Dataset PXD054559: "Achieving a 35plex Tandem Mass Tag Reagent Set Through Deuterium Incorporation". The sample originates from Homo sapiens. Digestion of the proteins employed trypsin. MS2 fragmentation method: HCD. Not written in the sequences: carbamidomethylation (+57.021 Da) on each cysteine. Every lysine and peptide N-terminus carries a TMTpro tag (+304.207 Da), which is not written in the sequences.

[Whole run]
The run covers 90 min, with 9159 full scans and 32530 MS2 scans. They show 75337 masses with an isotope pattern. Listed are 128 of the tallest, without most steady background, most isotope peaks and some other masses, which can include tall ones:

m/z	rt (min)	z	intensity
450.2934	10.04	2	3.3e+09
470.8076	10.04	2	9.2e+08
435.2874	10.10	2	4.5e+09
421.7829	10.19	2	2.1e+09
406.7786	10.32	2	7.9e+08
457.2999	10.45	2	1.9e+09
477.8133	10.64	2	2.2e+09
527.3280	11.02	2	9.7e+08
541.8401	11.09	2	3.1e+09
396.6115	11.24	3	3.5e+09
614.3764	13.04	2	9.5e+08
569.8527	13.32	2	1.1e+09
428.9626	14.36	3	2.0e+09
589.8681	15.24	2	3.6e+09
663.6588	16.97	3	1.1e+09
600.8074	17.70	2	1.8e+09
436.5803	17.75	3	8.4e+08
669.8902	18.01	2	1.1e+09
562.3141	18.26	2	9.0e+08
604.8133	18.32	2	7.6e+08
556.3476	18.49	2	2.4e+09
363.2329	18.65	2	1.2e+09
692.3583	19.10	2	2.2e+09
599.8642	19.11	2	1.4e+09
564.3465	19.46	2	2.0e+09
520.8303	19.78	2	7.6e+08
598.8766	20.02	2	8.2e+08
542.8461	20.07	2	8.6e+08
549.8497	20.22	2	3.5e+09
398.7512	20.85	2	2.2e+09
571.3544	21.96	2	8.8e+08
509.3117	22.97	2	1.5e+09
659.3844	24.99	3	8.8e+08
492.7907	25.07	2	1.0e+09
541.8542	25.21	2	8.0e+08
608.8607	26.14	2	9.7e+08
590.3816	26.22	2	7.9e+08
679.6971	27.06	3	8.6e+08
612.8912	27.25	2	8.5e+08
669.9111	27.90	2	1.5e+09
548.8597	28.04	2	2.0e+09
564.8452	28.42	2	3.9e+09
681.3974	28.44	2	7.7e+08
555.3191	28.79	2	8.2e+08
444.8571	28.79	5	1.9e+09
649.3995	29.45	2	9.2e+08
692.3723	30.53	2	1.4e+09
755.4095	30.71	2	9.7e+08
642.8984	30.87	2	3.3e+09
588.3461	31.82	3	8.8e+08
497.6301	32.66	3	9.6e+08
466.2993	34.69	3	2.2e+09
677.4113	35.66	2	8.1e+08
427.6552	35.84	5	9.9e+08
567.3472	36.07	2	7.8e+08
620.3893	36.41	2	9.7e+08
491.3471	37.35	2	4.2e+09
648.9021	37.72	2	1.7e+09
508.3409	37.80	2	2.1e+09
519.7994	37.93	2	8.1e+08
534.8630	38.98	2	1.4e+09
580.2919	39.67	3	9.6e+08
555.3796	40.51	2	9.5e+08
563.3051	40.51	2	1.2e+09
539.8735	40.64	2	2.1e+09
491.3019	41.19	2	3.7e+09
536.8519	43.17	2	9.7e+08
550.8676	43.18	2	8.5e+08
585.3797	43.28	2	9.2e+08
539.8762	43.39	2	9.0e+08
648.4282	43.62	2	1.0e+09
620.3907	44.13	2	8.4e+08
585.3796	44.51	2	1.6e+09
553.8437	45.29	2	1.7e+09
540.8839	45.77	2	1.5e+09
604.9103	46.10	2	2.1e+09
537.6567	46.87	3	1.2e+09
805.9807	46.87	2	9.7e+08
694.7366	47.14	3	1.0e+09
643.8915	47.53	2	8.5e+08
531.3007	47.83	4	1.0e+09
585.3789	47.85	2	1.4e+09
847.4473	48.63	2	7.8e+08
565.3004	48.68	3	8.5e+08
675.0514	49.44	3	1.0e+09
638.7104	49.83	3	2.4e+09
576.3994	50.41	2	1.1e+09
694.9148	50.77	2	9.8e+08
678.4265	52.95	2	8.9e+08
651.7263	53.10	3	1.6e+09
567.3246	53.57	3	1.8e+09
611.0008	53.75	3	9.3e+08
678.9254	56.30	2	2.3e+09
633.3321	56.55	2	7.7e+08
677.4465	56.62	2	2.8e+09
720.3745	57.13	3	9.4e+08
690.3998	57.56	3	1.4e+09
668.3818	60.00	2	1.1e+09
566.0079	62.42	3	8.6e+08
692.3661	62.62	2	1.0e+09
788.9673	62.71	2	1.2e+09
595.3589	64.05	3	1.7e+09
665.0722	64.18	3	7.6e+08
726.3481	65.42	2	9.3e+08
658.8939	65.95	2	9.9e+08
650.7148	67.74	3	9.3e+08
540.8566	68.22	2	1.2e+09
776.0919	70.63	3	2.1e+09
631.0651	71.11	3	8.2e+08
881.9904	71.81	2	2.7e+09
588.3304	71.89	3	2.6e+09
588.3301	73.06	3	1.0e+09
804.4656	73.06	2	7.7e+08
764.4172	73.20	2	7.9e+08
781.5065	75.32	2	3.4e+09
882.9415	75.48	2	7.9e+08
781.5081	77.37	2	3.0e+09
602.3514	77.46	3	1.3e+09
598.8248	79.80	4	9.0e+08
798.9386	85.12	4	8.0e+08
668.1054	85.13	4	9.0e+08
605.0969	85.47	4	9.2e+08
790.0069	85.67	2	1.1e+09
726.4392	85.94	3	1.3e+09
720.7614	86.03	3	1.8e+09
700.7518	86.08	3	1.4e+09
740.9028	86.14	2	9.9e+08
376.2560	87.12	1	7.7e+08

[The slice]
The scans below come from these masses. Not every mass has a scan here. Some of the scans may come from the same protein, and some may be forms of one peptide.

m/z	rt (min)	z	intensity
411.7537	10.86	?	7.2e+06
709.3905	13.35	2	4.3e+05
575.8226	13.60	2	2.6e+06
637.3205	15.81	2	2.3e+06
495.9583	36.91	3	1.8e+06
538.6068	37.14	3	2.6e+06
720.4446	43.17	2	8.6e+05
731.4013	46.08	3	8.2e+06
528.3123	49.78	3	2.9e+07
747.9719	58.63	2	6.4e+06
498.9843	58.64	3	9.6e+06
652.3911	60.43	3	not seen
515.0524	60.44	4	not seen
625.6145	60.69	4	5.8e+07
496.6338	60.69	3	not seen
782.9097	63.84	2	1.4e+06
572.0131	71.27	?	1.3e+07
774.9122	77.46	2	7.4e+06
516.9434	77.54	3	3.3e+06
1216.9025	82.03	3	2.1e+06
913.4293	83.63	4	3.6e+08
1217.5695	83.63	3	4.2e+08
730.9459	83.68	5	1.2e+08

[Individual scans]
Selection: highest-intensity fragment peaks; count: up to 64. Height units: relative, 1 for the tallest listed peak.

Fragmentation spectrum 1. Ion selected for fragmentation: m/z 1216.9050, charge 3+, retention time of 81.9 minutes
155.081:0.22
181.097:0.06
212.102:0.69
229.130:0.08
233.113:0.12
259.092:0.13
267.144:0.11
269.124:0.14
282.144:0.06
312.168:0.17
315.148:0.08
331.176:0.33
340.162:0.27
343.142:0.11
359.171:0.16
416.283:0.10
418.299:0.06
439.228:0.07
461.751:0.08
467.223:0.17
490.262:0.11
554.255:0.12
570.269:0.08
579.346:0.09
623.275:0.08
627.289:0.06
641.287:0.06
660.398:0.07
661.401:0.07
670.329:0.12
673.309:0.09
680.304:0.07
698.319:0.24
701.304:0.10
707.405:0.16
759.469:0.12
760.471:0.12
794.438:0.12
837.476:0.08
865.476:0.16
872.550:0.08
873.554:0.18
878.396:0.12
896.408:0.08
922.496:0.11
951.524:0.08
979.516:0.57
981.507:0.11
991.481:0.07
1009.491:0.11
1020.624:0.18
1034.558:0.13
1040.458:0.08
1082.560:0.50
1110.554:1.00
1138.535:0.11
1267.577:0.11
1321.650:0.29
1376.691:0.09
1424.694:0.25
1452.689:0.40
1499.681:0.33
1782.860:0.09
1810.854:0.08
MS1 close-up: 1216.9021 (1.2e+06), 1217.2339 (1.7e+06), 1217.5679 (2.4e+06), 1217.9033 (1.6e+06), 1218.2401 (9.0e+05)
Proposed sequence: LYQS[-18.0106]AGGM[+15.9949]PGGMPGGFPGGGAPPSGGASSGPTIEEVD (doubtful)
What each peak is: 212.102 -> int. PGG, 233.113 -> y2, 269.124 -> int. QS[-18.0106]A, 282.144 -> int. PPS, 340.162 -> int. PGGGA, 343.142 -> int. PGGM, 359.171 -> int. PGGF, 418.299 -> b1, 467.223 -> int. PPSGGA, 1082.560 -> a8, 1110.554 -> b8, 1321.650 -> b11, 1424.694 -> a12, 1452.689 -> b12, 1499.681 -> y16, 1782.860 -> a16, 1810.854 -> b16

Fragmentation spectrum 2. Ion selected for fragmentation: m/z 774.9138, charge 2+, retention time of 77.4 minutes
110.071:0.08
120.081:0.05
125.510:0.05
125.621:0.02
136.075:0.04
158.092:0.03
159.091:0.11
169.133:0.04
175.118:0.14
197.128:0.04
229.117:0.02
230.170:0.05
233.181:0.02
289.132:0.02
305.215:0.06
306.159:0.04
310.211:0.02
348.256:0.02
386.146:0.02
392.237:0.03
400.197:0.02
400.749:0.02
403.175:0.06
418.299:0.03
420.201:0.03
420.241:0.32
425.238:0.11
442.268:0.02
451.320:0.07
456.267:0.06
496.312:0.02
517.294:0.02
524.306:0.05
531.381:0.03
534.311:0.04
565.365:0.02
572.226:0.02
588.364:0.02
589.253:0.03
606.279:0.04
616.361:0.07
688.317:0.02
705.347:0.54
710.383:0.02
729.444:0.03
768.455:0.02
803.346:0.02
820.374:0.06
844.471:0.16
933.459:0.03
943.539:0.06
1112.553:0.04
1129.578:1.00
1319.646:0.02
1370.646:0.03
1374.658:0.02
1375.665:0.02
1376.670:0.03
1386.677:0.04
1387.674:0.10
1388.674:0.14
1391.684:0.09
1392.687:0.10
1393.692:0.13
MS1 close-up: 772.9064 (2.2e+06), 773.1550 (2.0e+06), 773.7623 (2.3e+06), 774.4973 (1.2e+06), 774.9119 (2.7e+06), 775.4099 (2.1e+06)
Proposed sequence: DPVLDVWNMR (confident)
What each peak is: 158.092 -> y1-NH3, 159.091 -> immonium W, 169.133 -> int. PV-CO, 175.118 -> y1, 197.128 -> int. PV, 229.117 -> int. LD, 289.132 -> y2-NH3, 305.215 -> intact tag, 306.159 -> y2, 310.211 -> int. PVL, 400.197 -> int. VWN, 403.175 -> y3-NH3, 420.201 -> y3, 420.241 -> b1, 425.238 -> int. PVLD, 517.294 -> b2, 524.306 -> int. PVLDV, 588.364 -> a3, 589.253 -> y4-NH3, 606.279 -> y4, 616.361 -> b3, 688.317 -> y5-NH3, 705.347 -> y5, 710.383 -> int. PVLDVW, 729.444 -> b4, 803.346 -> y6-NH3, 820.374 -> y6, 844.471 -> b5, 933.459 -> y7, 943.539 -> b6, 1112.553 -> y9-NH3, 1129.578 -> y9

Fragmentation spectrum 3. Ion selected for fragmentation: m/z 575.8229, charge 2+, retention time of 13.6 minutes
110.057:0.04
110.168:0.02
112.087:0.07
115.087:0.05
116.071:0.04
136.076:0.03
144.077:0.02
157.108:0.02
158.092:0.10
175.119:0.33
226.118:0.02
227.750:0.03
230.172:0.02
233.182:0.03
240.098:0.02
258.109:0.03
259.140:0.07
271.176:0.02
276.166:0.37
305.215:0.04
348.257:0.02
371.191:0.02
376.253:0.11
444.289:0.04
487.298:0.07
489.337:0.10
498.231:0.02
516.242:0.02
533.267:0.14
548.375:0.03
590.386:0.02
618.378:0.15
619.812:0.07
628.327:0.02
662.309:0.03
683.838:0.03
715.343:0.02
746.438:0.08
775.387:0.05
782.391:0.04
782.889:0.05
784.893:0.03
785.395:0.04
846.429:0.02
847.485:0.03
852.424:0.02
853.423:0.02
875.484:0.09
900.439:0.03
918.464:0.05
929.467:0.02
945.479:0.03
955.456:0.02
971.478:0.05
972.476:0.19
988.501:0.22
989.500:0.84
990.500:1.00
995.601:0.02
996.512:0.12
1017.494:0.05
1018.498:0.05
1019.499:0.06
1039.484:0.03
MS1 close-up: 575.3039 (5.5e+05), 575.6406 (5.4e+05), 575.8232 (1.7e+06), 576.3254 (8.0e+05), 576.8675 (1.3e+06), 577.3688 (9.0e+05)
Proposed sequence: ALEQETR (confident)
What each peak is: 112.087 -> immonium R-NH3, 157.108 -> y1-H2O, 158.092 -> y1-NH3, 175.119 -> y1, 259.140 -> y2-NH3, 276.166 -> y2, 305.215 -> intact tag, 348.257 -> a1, 371.191 -> int. LEQ, 376.253 -> b1, 489.337 -> b2, 516.242 -> y4-NH3, 533.267 -> y4, 590.386 -> a3, 618.378 -> b3, 662.309 -> y5, 746.438 -> b4, 775.387 -> y6, 847.485 -> a5, 875.484 -> b5

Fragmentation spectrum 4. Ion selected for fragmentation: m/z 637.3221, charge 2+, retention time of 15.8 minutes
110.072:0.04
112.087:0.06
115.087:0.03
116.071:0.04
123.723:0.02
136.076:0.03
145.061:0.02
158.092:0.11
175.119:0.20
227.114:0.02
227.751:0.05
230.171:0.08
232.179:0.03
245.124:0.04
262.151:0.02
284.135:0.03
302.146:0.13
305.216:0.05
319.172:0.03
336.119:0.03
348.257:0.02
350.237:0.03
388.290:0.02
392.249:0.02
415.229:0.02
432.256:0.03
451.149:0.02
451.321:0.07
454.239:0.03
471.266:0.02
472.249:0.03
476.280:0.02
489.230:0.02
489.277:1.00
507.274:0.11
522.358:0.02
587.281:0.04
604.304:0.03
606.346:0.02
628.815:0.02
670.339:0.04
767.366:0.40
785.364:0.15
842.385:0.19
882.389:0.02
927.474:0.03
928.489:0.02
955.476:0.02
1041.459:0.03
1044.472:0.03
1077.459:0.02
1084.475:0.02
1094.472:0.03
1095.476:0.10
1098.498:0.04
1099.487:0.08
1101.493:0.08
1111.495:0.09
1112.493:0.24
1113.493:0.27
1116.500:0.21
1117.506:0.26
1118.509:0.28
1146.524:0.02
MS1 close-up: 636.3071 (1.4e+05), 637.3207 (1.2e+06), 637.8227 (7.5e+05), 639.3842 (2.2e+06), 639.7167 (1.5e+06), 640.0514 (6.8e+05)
Proposed sequence: SDYDGIGSR (confident)
What each peak is: 112.087 -> immonium R-NH3, 136.076 -> immonium Y, 145.061 -> int. GS, 158.092 -> y1-NH3, 175.119 -> y1, 245.124 -> y2-NH3, 262.151 -> y2, 302.146 -> y3-NH3, 305.216 -> intact tag, 319.172 -> y3, 336.119 -> int. YDG, 392.249 -> b1, 415.229 -> y4-NH3, 432.256 -> y4, 451.149 -> int. DYDG, 471.266 -> y5-H2O, 472.249 -> y5-NH3, 489.277 -> y5, 507.274 -> b2, 587.281 -> y6-NH3, 604.304 -> y6, 670.339 -> b3, 767.366 -> y7, 785.364 -> b4, 842.385 -> b5, 882.389 -> y8, 927.474 -> a6, 955.476 -> b6

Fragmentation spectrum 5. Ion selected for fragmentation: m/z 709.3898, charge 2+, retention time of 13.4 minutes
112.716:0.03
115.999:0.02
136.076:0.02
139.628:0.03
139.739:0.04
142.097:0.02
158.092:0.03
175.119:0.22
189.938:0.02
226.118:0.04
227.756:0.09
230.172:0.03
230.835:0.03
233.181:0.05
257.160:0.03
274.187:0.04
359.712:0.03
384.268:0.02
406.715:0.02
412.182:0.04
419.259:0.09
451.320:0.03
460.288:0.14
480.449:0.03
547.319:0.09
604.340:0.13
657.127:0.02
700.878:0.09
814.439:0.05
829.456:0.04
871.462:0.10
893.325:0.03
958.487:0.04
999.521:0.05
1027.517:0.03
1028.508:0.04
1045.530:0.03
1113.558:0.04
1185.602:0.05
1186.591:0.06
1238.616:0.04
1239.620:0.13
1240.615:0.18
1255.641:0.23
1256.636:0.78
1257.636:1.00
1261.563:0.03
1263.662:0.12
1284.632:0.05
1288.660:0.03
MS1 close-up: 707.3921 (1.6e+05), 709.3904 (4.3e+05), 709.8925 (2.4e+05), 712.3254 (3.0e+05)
Proposed sequence: NQGPQESVVR (confident)
What each peak is: 158.092 -> y1-NH3, 175.119 -> y1, 257.160 -> y2-NH3, 274.187 -> y2, 412.182 -> int. GPQE, 419.259 -> b1, 460.288 -> y4, 547.319 -> b2, 604.340 -> b3, 700.878 -> p-NH3 2+, 814.439 -> y7, 829.456 -> b5, 871.462 -> y8, 958.487 -> b6, 999.521 -> y9, 1027.517 -> b7-H2O, 1028.508 -> b7-NH3, 1045.530 -> b7

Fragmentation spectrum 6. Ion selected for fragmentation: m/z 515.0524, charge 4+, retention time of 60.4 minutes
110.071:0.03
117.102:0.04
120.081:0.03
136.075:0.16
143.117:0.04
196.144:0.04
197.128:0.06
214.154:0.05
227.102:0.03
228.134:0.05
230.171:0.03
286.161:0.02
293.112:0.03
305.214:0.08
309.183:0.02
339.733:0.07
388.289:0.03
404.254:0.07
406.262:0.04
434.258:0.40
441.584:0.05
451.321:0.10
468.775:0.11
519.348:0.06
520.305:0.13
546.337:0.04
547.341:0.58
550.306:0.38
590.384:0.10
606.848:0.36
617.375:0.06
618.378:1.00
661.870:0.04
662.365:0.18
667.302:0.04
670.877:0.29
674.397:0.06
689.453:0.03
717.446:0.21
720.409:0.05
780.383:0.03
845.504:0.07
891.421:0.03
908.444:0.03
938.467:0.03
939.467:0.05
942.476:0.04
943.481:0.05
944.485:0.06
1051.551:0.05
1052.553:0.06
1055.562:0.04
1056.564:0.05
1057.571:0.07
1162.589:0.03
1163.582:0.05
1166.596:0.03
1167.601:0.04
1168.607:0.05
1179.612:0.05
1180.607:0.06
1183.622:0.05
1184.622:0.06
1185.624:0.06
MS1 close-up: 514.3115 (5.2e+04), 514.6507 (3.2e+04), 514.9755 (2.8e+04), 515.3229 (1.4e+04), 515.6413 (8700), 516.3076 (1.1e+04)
Proposed sequence: ELAVQIYEEARK (confident)
What each peak is: 136.075 -> immonium Y, 228.134 -> int. VQ, 293.112 -> int. YE, 305.214 -> intact tag, 339.733 -> y3 2+, 404.254 -> y4 2+, 406.262 -> a1, 434.258 -> b1, 451.321 -> y1, 468.775 -> y5 2+, 519.348 -> a2, 547.341 -> b2, 550.306 -> y6 2+, 590.384 -> a3, 606.848 -> y7 2+, 618.378 -> b3, 661.870 -> y8-H2O 2+, 662.365 -> y8-NH3 2+, 670.877 -> y8 2+, 689.453 -> a4, 717.446 -> b4, 720.409 -> y9 2+, 845.504 -> b5

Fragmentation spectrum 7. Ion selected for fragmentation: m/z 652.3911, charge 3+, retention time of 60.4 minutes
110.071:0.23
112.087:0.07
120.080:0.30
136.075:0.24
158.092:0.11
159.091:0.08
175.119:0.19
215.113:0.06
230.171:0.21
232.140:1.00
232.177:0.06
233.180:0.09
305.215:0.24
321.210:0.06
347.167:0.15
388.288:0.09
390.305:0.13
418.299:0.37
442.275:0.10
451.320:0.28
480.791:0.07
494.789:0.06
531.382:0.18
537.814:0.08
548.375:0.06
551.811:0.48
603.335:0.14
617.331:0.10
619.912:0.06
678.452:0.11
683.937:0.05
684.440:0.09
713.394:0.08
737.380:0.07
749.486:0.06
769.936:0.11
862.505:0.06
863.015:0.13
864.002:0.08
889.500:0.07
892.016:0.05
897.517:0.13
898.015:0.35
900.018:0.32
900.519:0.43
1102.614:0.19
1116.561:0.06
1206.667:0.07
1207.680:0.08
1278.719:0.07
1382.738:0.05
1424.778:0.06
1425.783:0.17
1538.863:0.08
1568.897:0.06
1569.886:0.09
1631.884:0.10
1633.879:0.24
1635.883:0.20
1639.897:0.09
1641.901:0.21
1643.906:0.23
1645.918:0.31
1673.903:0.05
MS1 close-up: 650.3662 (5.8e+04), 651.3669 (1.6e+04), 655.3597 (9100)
Proposed sequence: LIFAGKQLEDGR (confident)
What each peak is: 112.087 -> immonium R-NH3, 120.080 -> immonium F, 158.092 -> y1-NH3, 175.119 -> y1, 215.113 -> y2-NH3, 232.140 -> y2, 305.215 -> intact tag, 347.167 -> y3, 390.305 -> a1, 418.299 -> b1, 531.382 -> b2, 619.912 -> b6 2+, 678.452 -> b3, 683.937 -> b7 2+, 684.440 -> b7 2+ iso1, 749.486 -> b4, 862.505 -> b10 2+, 1206.667 -> y8, 1207.680 -> y8 iso1, 1424.778 -> y10

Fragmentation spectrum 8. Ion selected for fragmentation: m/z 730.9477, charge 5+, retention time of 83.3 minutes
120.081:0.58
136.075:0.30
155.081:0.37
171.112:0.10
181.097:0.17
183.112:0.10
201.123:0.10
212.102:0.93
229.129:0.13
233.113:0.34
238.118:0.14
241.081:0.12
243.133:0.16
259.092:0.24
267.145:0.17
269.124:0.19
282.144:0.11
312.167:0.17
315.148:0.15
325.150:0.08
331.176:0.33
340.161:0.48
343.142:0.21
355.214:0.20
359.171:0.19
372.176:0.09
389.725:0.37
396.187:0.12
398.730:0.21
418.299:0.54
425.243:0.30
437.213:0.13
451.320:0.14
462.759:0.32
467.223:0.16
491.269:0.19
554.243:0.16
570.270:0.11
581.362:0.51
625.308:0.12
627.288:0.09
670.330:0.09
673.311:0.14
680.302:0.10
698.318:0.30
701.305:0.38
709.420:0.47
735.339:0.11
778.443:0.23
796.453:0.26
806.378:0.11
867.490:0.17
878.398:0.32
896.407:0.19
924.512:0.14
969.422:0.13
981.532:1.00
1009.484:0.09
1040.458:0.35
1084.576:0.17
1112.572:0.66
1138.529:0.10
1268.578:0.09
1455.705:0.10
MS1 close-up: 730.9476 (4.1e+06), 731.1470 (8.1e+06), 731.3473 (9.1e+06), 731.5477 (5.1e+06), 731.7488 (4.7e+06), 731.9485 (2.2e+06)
Proposed sequence: LYQSAGGMPGGMPGGFPGGGAPPSGGASSGPTIEEVD (fairly confident)
What each peak is: 120.081 -> immonium F, 136.075 -> immonium Y, 212.102 -> int. PGG, 233.113 -> y2, 269.124 -> int. PGGG, 282.144 -> int. PPS, 340.161 -> int. PGGGA, 343.142 -> int. GGMP, 359.171 -> int. PGGF, 372.176 -> int. IEE, 396.187 -> int. PPSGG, 418.299 -> b1, 437.213 -> int. PGGGAP, 467.223 -> int. PPSGGA, 581.362 -> b2, 709.420 -> b3, 778.443 -> b4-H2O, 796.453 -> b4, 867.490 -> b5, 924.512 -> b6, 981.532 -> b7, 1084.576 -> a8, 1112.572 -> b8

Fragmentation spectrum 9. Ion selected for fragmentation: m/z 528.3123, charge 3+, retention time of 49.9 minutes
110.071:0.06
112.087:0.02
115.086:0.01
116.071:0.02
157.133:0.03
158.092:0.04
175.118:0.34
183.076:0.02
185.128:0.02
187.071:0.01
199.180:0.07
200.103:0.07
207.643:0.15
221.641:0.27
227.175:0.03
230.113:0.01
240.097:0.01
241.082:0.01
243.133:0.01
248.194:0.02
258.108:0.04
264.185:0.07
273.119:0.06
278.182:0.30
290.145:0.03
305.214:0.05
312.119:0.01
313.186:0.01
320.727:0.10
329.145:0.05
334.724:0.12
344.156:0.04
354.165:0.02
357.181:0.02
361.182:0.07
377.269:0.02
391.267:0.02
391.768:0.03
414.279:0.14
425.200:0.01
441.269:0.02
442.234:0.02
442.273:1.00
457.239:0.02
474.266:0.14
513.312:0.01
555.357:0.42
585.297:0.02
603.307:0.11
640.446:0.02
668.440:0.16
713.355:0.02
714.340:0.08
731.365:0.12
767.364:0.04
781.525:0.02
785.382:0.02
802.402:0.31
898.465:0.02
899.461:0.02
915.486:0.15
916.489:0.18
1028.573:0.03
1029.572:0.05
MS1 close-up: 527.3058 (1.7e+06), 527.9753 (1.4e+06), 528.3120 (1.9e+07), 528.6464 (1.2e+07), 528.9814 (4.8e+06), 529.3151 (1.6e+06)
Proposed sequence: HLLIAQELADR (confident)
What each peak is: 110.071 -> immonium H, 112.087 -> immonium R-NH3, 157.133 -> int. IA-CO, 158.092 -> y1-NH3, 175.118 -> y1, 185.128 -> int. IA, 187.071 -> int. AD, 199.180 -> int. LL-CO, 200.103 -> int. AQ, 221.641 -> b1 2+, 227.175 -> int. LL, 230.113 -> int. QE-CO, 240.097 -> int. QE-H2O, 243.133 -> int. EL, 258.108 -> int. QE, 273.119 -> y2-NH3, 278.182 -> b2 2+, 290.145 -> y2, 305.214 -> intact tag, 313.186 -> int. IAQ, 329.145 -> int. AQE, 334.724 -> b3 2+, 344.156 -> y3-NH3, 357.181 -> y6-H2O 2+, 361.182 -> y3, 391.267 -> b4 2+, 414.279 -> a1, 442.273 -> b1, 457.239 -> y4-NH3, 474.266 -> y4, 555.357 -> b2, 585.297 -> y5-H2O, 603.307 -> y5, 640.446 -> a3, 668.440 -> b3, 713.355 -> y6-H2O, 714.340 -> y6-NH3, 731.365 -> y6, 781.525 -> b4, 785.382 -> y7-NH3, 802.402 -> y7, 898.465 -> y8-NH3, 899.461 -> y8-NH3 iso1, 915.486 -> y8, 1028.573 -> y9

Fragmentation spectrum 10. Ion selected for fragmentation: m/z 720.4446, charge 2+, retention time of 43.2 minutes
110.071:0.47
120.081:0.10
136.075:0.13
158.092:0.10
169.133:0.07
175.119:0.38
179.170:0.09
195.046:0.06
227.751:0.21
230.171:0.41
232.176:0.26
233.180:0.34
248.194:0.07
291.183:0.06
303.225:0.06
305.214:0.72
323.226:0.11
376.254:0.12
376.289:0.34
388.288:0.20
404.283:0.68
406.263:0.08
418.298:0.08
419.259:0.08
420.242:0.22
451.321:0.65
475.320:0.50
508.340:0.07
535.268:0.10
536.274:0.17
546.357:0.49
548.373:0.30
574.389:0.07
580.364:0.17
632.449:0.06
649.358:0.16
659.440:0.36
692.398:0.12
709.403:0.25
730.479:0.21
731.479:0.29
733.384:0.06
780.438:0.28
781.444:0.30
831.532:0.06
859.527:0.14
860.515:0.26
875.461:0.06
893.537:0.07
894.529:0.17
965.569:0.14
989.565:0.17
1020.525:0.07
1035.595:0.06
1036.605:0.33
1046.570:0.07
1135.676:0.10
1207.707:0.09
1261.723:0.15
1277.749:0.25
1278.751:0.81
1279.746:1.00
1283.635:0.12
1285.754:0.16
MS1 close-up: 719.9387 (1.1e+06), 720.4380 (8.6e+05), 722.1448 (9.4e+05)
Proposed sequence: VAALAEEK selected as M+1 (confident)
What each peak is: 305.214 -> intact tag, 376.289 -> a1, 404.283 -> b1, 451.321 -> y1, 475.320 -> b2, 546.357 -> b3, 580.364 -> y2, 659.440 -> b4, 709.403 -> y3, 730.479 -> b5, 731.479 -> b5 iso1, 780.438 -> y4, 781.444 -> y4 iso1, 831.532 -> a6, 859.527 -> b6, 893.537 -> y5, 1035.595 -> y7, 1036.605 -> y7 iso1

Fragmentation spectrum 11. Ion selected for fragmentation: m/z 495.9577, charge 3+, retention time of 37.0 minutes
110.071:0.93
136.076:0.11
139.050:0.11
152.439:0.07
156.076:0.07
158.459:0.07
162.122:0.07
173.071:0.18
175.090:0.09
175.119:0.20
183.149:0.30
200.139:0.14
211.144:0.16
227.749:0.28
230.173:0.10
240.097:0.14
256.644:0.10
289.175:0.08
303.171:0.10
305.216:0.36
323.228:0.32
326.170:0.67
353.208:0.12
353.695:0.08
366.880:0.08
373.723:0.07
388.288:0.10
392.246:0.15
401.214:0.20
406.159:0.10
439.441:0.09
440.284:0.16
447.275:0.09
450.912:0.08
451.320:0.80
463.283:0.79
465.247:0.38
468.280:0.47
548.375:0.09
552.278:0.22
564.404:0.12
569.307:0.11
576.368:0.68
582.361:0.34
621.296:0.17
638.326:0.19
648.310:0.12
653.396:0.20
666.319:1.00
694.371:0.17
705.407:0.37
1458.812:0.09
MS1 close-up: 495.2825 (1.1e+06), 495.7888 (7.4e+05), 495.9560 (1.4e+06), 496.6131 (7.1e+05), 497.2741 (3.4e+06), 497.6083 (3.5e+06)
Proposed sequence: SAIEQAMK (confident)
What each peak is: 305.216 -> intact tag, 392.246 -> b1, 451.320 -> y1, 463.283 -> b2, 548.375 -> a3, 576.368 -> b3, 582.361 -> y2, 653.396 -> y3, 705.407 -> b4

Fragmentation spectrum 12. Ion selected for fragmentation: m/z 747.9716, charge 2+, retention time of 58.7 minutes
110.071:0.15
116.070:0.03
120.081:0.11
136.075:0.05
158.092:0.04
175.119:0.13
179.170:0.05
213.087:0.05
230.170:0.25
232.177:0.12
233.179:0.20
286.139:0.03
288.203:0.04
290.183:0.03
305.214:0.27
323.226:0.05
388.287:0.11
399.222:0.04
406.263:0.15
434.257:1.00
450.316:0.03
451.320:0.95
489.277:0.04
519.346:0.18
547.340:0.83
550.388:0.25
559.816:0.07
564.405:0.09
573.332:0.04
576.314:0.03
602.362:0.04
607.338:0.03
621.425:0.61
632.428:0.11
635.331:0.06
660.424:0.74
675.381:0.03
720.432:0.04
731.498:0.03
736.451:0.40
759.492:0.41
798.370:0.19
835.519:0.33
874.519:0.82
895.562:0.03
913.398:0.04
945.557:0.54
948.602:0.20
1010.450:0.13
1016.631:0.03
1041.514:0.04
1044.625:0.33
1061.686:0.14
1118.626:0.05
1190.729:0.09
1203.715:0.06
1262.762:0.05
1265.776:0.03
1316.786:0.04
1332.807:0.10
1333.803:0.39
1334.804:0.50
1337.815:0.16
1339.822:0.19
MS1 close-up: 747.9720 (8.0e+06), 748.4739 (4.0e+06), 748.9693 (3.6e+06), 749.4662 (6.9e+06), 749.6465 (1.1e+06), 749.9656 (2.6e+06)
Proposed sequence: EIIVDAVK (confident)
What each peak is: 286.139 -> int. VDA, 305.214 -> intact tag, 399.222 -> int. IVDA, 406.263 -> a1, 434.257 -> b1, 451.320 -> y1, 519.346 -> a2, 547.340 -> b2, 550.388 -> y2, 621.425 -> y3, 632.428 -> a3, 660.424 -> b3, 731.498 -> a4, 736.451 -> y4, 759.492 -> b4, 835.519 -> y5, 874.519 -> b5, 945.557 -> b6, 948.602 -> y6, 1016.631 -> a7, 1044.625 -> b7, 1061.686 -> y7

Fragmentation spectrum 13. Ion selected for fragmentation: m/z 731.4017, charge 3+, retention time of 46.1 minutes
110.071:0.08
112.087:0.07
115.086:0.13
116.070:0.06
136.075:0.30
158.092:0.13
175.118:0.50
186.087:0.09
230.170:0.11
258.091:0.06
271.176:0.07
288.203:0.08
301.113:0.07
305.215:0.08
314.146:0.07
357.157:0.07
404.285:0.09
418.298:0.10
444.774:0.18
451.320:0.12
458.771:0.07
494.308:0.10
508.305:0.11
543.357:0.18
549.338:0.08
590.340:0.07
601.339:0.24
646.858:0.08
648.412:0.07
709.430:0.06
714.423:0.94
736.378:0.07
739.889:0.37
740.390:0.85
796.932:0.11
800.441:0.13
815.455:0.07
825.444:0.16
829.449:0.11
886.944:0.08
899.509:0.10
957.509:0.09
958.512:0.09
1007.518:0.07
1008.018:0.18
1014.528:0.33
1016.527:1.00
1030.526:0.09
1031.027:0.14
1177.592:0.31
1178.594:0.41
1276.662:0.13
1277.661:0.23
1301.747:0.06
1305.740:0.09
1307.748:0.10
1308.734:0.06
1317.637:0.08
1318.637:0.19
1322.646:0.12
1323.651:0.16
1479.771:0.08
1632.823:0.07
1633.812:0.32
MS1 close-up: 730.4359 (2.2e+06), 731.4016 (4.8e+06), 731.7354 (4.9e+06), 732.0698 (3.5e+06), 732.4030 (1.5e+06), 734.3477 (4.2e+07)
Proposed sequence: VRPCVVYGGADIGQQIR (confident)
What each peak is: 112.087 -> immonium R-NH3, 136.075 -> immonium Y, 158.092 -> y1-NH3, 175.118 -> y1, 186.087 -> int. GQ, 258.091 -> int. PC, 271.176 -> y2-NH3, 288.203 -> y2, 301.113 -> int. GGAD, 305.215 -> intact tag, 314.146 -> int. GQQ, 357.157 -> int. PCV, 404.285 -> b1, 458.771 -> b5 2+, 508.305 -> b6 2+, 543.357 -> b2-NH3, 601.339 -> y5, 646.858 -> b9 2+, 714.423 -> y6, 739.889 -> b11 2+, 800.441 -> b4-NH3, 829.449 -> y7, 899.509 -> b5-NH3, 957.509 -> y9, 958.512 -> y9 iso1, 1014.528 -> y10, 1177.592 -> y11, 1178.594 -> y11 iso1, 1276.662 -> y12, 1632.823 -> y15

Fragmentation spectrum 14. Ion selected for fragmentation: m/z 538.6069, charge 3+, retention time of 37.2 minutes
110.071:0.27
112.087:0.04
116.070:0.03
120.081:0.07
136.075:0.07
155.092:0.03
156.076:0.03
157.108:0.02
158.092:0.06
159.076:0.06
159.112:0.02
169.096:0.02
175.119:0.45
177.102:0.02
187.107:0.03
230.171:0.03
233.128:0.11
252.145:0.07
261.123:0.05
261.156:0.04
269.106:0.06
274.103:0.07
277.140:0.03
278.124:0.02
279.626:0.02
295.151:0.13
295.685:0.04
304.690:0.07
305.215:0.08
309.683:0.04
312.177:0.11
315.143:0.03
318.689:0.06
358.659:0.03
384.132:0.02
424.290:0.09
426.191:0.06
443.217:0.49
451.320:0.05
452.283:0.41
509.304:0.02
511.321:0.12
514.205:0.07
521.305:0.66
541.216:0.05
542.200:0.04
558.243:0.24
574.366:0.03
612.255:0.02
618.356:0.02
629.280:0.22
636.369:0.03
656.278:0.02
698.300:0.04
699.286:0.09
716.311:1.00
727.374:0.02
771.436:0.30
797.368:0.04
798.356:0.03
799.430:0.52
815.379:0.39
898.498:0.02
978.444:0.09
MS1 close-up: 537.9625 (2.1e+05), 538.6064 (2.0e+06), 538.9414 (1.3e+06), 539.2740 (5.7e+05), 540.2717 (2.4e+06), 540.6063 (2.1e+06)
Proposed sequence: FSPYVSADMHR (confident)
What each peak is: 110.071 -> immonium H, 112.087 -> immonium R-NH3, 120.081 -> immonium F, 136.075 -> immonium Y, 157.108 -> y1-H2O, 158.092 -> y1-NH3, 159.076 -> int. SA, 159.112 -> int. VS-CO, 169.096 -> int. VS-H2O, 175.119 -> y1, 187.107 -> int. VS, 233.128 -> int. PY-CO, 261.123 -> int. PY, 269.106 -> int. MH, 274.103 -> int. SAD, 279.626 -> y4 2+, 295.151 -> y2-NH3, 305.215 -> intact tag, 312.177 -> y2, 315.143 -> y5 2+, 358.659 -> y6 2+, 384.132 -> int. DMH, 424.290 -> a1, 426.191 -> y3-NH3, 443.217 -> y3, 452.283 -> b1, 511.321 -> a2, 521.305 -> b2-H2O, 541.216 -> y4-NH3, 558.243 -> y4, 612.255 -> y5-NH3, 618.356 -> b3-H2O, 629.280 -> y5, 636.369 -> b3, 698.300 -> y6-H2O, 699.286 -> y6-NH3, 716.311 -> y6, 771.436 -> a4, 797.368 -> y7-H2O, 798.356 -> y7-NH3, 799.430 -> b4, 815.379 -> y7, 898.498 -> b5, 978.444 -> y8

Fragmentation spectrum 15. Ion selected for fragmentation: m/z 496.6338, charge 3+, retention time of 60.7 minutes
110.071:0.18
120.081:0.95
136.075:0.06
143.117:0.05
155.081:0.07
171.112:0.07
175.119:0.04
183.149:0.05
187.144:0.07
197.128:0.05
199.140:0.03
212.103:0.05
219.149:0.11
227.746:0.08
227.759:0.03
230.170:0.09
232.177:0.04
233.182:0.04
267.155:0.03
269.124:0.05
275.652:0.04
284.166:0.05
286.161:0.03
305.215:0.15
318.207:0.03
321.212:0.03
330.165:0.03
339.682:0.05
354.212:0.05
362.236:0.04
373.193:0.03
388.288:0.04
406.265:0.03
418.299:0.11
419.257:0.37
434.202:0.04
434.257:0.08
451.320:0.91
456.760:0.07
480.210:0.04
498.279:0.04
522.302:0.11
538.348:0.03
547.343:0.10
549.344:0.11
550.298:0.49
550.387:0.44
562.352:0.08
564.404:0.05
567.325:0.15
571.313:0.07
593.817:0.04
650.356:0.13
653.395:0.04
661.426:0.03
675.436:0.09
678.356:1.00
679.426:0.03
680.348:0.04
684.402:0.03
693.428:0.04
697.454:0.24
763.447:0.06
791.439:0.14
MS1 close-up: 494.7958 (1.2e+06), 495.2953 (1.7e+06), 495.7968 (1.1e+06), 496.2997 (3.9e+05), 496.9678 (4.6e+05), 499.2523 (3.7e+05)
Proposed sequence: GGMQIFVK (confident)
What each peak is: 120.081 -> immonium F, 305.215 -> intact tag, 362.236 -> b1, 419.257 -> b2, 451.320 -> y1, 522.302 -> a3, 550.298 -> b3, 550.387 -> y2, 650.356 -> a4, 678.356 -> b4, 697.454 -> y3, 763.447 -> a5, 791.439 -> b5

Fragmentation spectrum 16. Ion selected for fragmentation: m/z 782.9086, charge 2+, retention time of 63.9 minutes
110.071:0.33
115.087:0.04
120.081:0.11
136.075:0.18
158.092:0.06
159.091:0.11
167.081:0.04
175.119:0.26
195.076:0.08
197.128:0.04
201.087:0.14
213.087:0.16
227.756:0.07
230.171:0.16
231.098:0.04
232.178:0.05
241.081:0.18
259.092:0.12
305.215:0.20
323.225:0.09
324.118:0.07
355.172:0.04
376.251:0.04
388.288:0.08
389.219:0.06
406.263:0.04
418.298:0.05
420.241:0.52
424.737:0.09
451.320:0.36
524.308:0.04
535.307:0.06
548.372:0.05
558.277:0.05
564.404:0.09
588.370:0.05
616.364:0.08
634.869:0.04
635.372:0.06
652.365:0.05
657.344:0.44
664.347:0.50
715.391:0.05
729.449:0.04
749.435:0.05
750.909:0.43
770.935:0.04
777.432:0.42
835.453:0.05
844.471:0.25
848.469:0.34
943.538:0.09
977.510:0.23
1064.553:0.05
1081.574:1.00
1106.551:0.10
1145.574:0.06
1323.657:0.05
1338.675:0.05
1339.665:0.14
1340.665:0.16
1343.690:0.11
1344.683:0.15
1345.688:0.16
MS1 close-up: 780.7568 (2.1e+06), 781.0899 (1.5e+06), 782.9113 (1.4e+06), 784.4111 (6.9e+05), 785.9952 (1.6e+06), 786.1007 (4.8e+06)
Against scan 2, this peptide measures about 15.99 Da heavier. Shared peaks include that scan's b1, b3, b4, b5, b6 and y1. Moved by the same mass: that scan's y9 to 1145.574.
Proposed sequence: DPVLDVWNM[+15.9949]R (confident)
What each peak is: 158.092 -> y1-NH3, 159.091 -> immonium W, 175.119 -> y1, 305.215 -> intact tag, 420.241 -> b1, 558.277 -> y4-CH4SO, 588.370 -> a3, 616.364 -> b3, 657.344 -> y5-CH4SO, 729.449 -> b4, 750.909 -> p-CH4SO 2+, 844.471 -> b5, 943.538 -> b6, 1081.574 -> y9-CH4SO, 1145.574 -> y9

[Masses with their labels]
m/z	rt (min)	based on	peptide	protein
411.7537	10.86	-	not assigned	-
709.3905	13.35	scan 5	NQGPQESVVR	PPL
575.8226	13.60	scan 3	ALEQETR	PPL
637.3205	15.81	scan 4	SDYDGIGSR	DDX3X
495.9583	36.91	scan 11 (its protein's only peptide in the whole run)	SAIEQAMK	FNIP1 (rests on one peptide)
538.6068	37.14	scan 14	FSPYVSADMHR	GPS1
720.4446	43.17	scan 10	VAALAEEK selected as M+1	PPL
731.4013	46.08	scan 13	VRPCVVYGGADIGQQIR	DDX3X (or a close relative)
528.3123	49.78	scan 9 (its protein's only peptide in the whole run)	HLLIAQELADR	GPSM1 (rests on one peptide)
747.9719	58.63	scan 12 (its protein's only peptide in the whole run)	EIIVDAVK	RRM2B (rests on one peptide)
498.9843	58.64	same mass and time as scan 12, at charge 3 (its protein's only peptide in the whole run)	EIIVDAVK	RRM2B (rests on one peptide)
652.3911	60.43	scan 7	LIFAGKQLEDGR	UBC (or a close relative)
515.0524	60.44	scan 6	ELAVQIYEEARK	DDX3X (or a close relative)
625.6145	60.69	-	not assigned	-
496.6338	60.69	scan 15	GGMQIFVK	UBC (or a close relative)
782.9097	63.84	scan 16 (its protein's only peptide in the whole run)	DPVLDVWNM[+15.9949]R	NDUFB11 (rests on one peptide)
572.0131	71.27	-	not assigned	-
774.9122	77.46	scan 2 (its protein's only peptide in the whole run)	DPVLDVWNMR	NDUFB11 (rests on one peptide)
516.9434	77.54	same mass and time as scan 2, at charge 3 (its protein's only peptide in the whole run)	DPVLDVWNMR	NDUFB11 (rests on one peptide)
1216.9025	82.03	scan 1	LYQS[-18.0106]AGGM[+15.9949]PGGMPGGFPGGGAPPSGGASSGPTIEEVD (only a guess)	HSPA8, if the peptide is right
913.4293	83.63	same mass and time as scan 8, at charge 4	LYQSAGGMPGGMPGGFPGGGAPPSGGASSGPTIEEVD	HSPA8
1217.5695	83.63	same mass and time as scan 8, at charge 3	LYQSAGGMPGGMPGGFPGGGAPPSGGASSGPTIEEVD	HSPA8
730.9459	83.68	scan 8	LYQSAGGMPGGMPGGFPGGGAPPSGGASSGPTIEEVD	HSPA8

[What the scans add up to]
- Scans 3, 5 and 10: 3 peptides of Periplakin (PPL, O60437). These scans cover residues 925-934, 980-986 and 1038-1045 of its 1756 residues.
- Scans 4, 6 and 13: 3 peptides of ATP-dependent RNA helicase DDX3X (DDX3X, O00571). These scans cover residues 102-110, 277-288 and 295-311 of its 662 residues. 2 of the peptides could also come from a close relative.
- Scans 7 and 15: 2 peptides of Polyubiquitin-C (UBC, P0CG48). These scans cover residues 43-54 and 75-82 of its 685 residues. Each could also come from a close relative.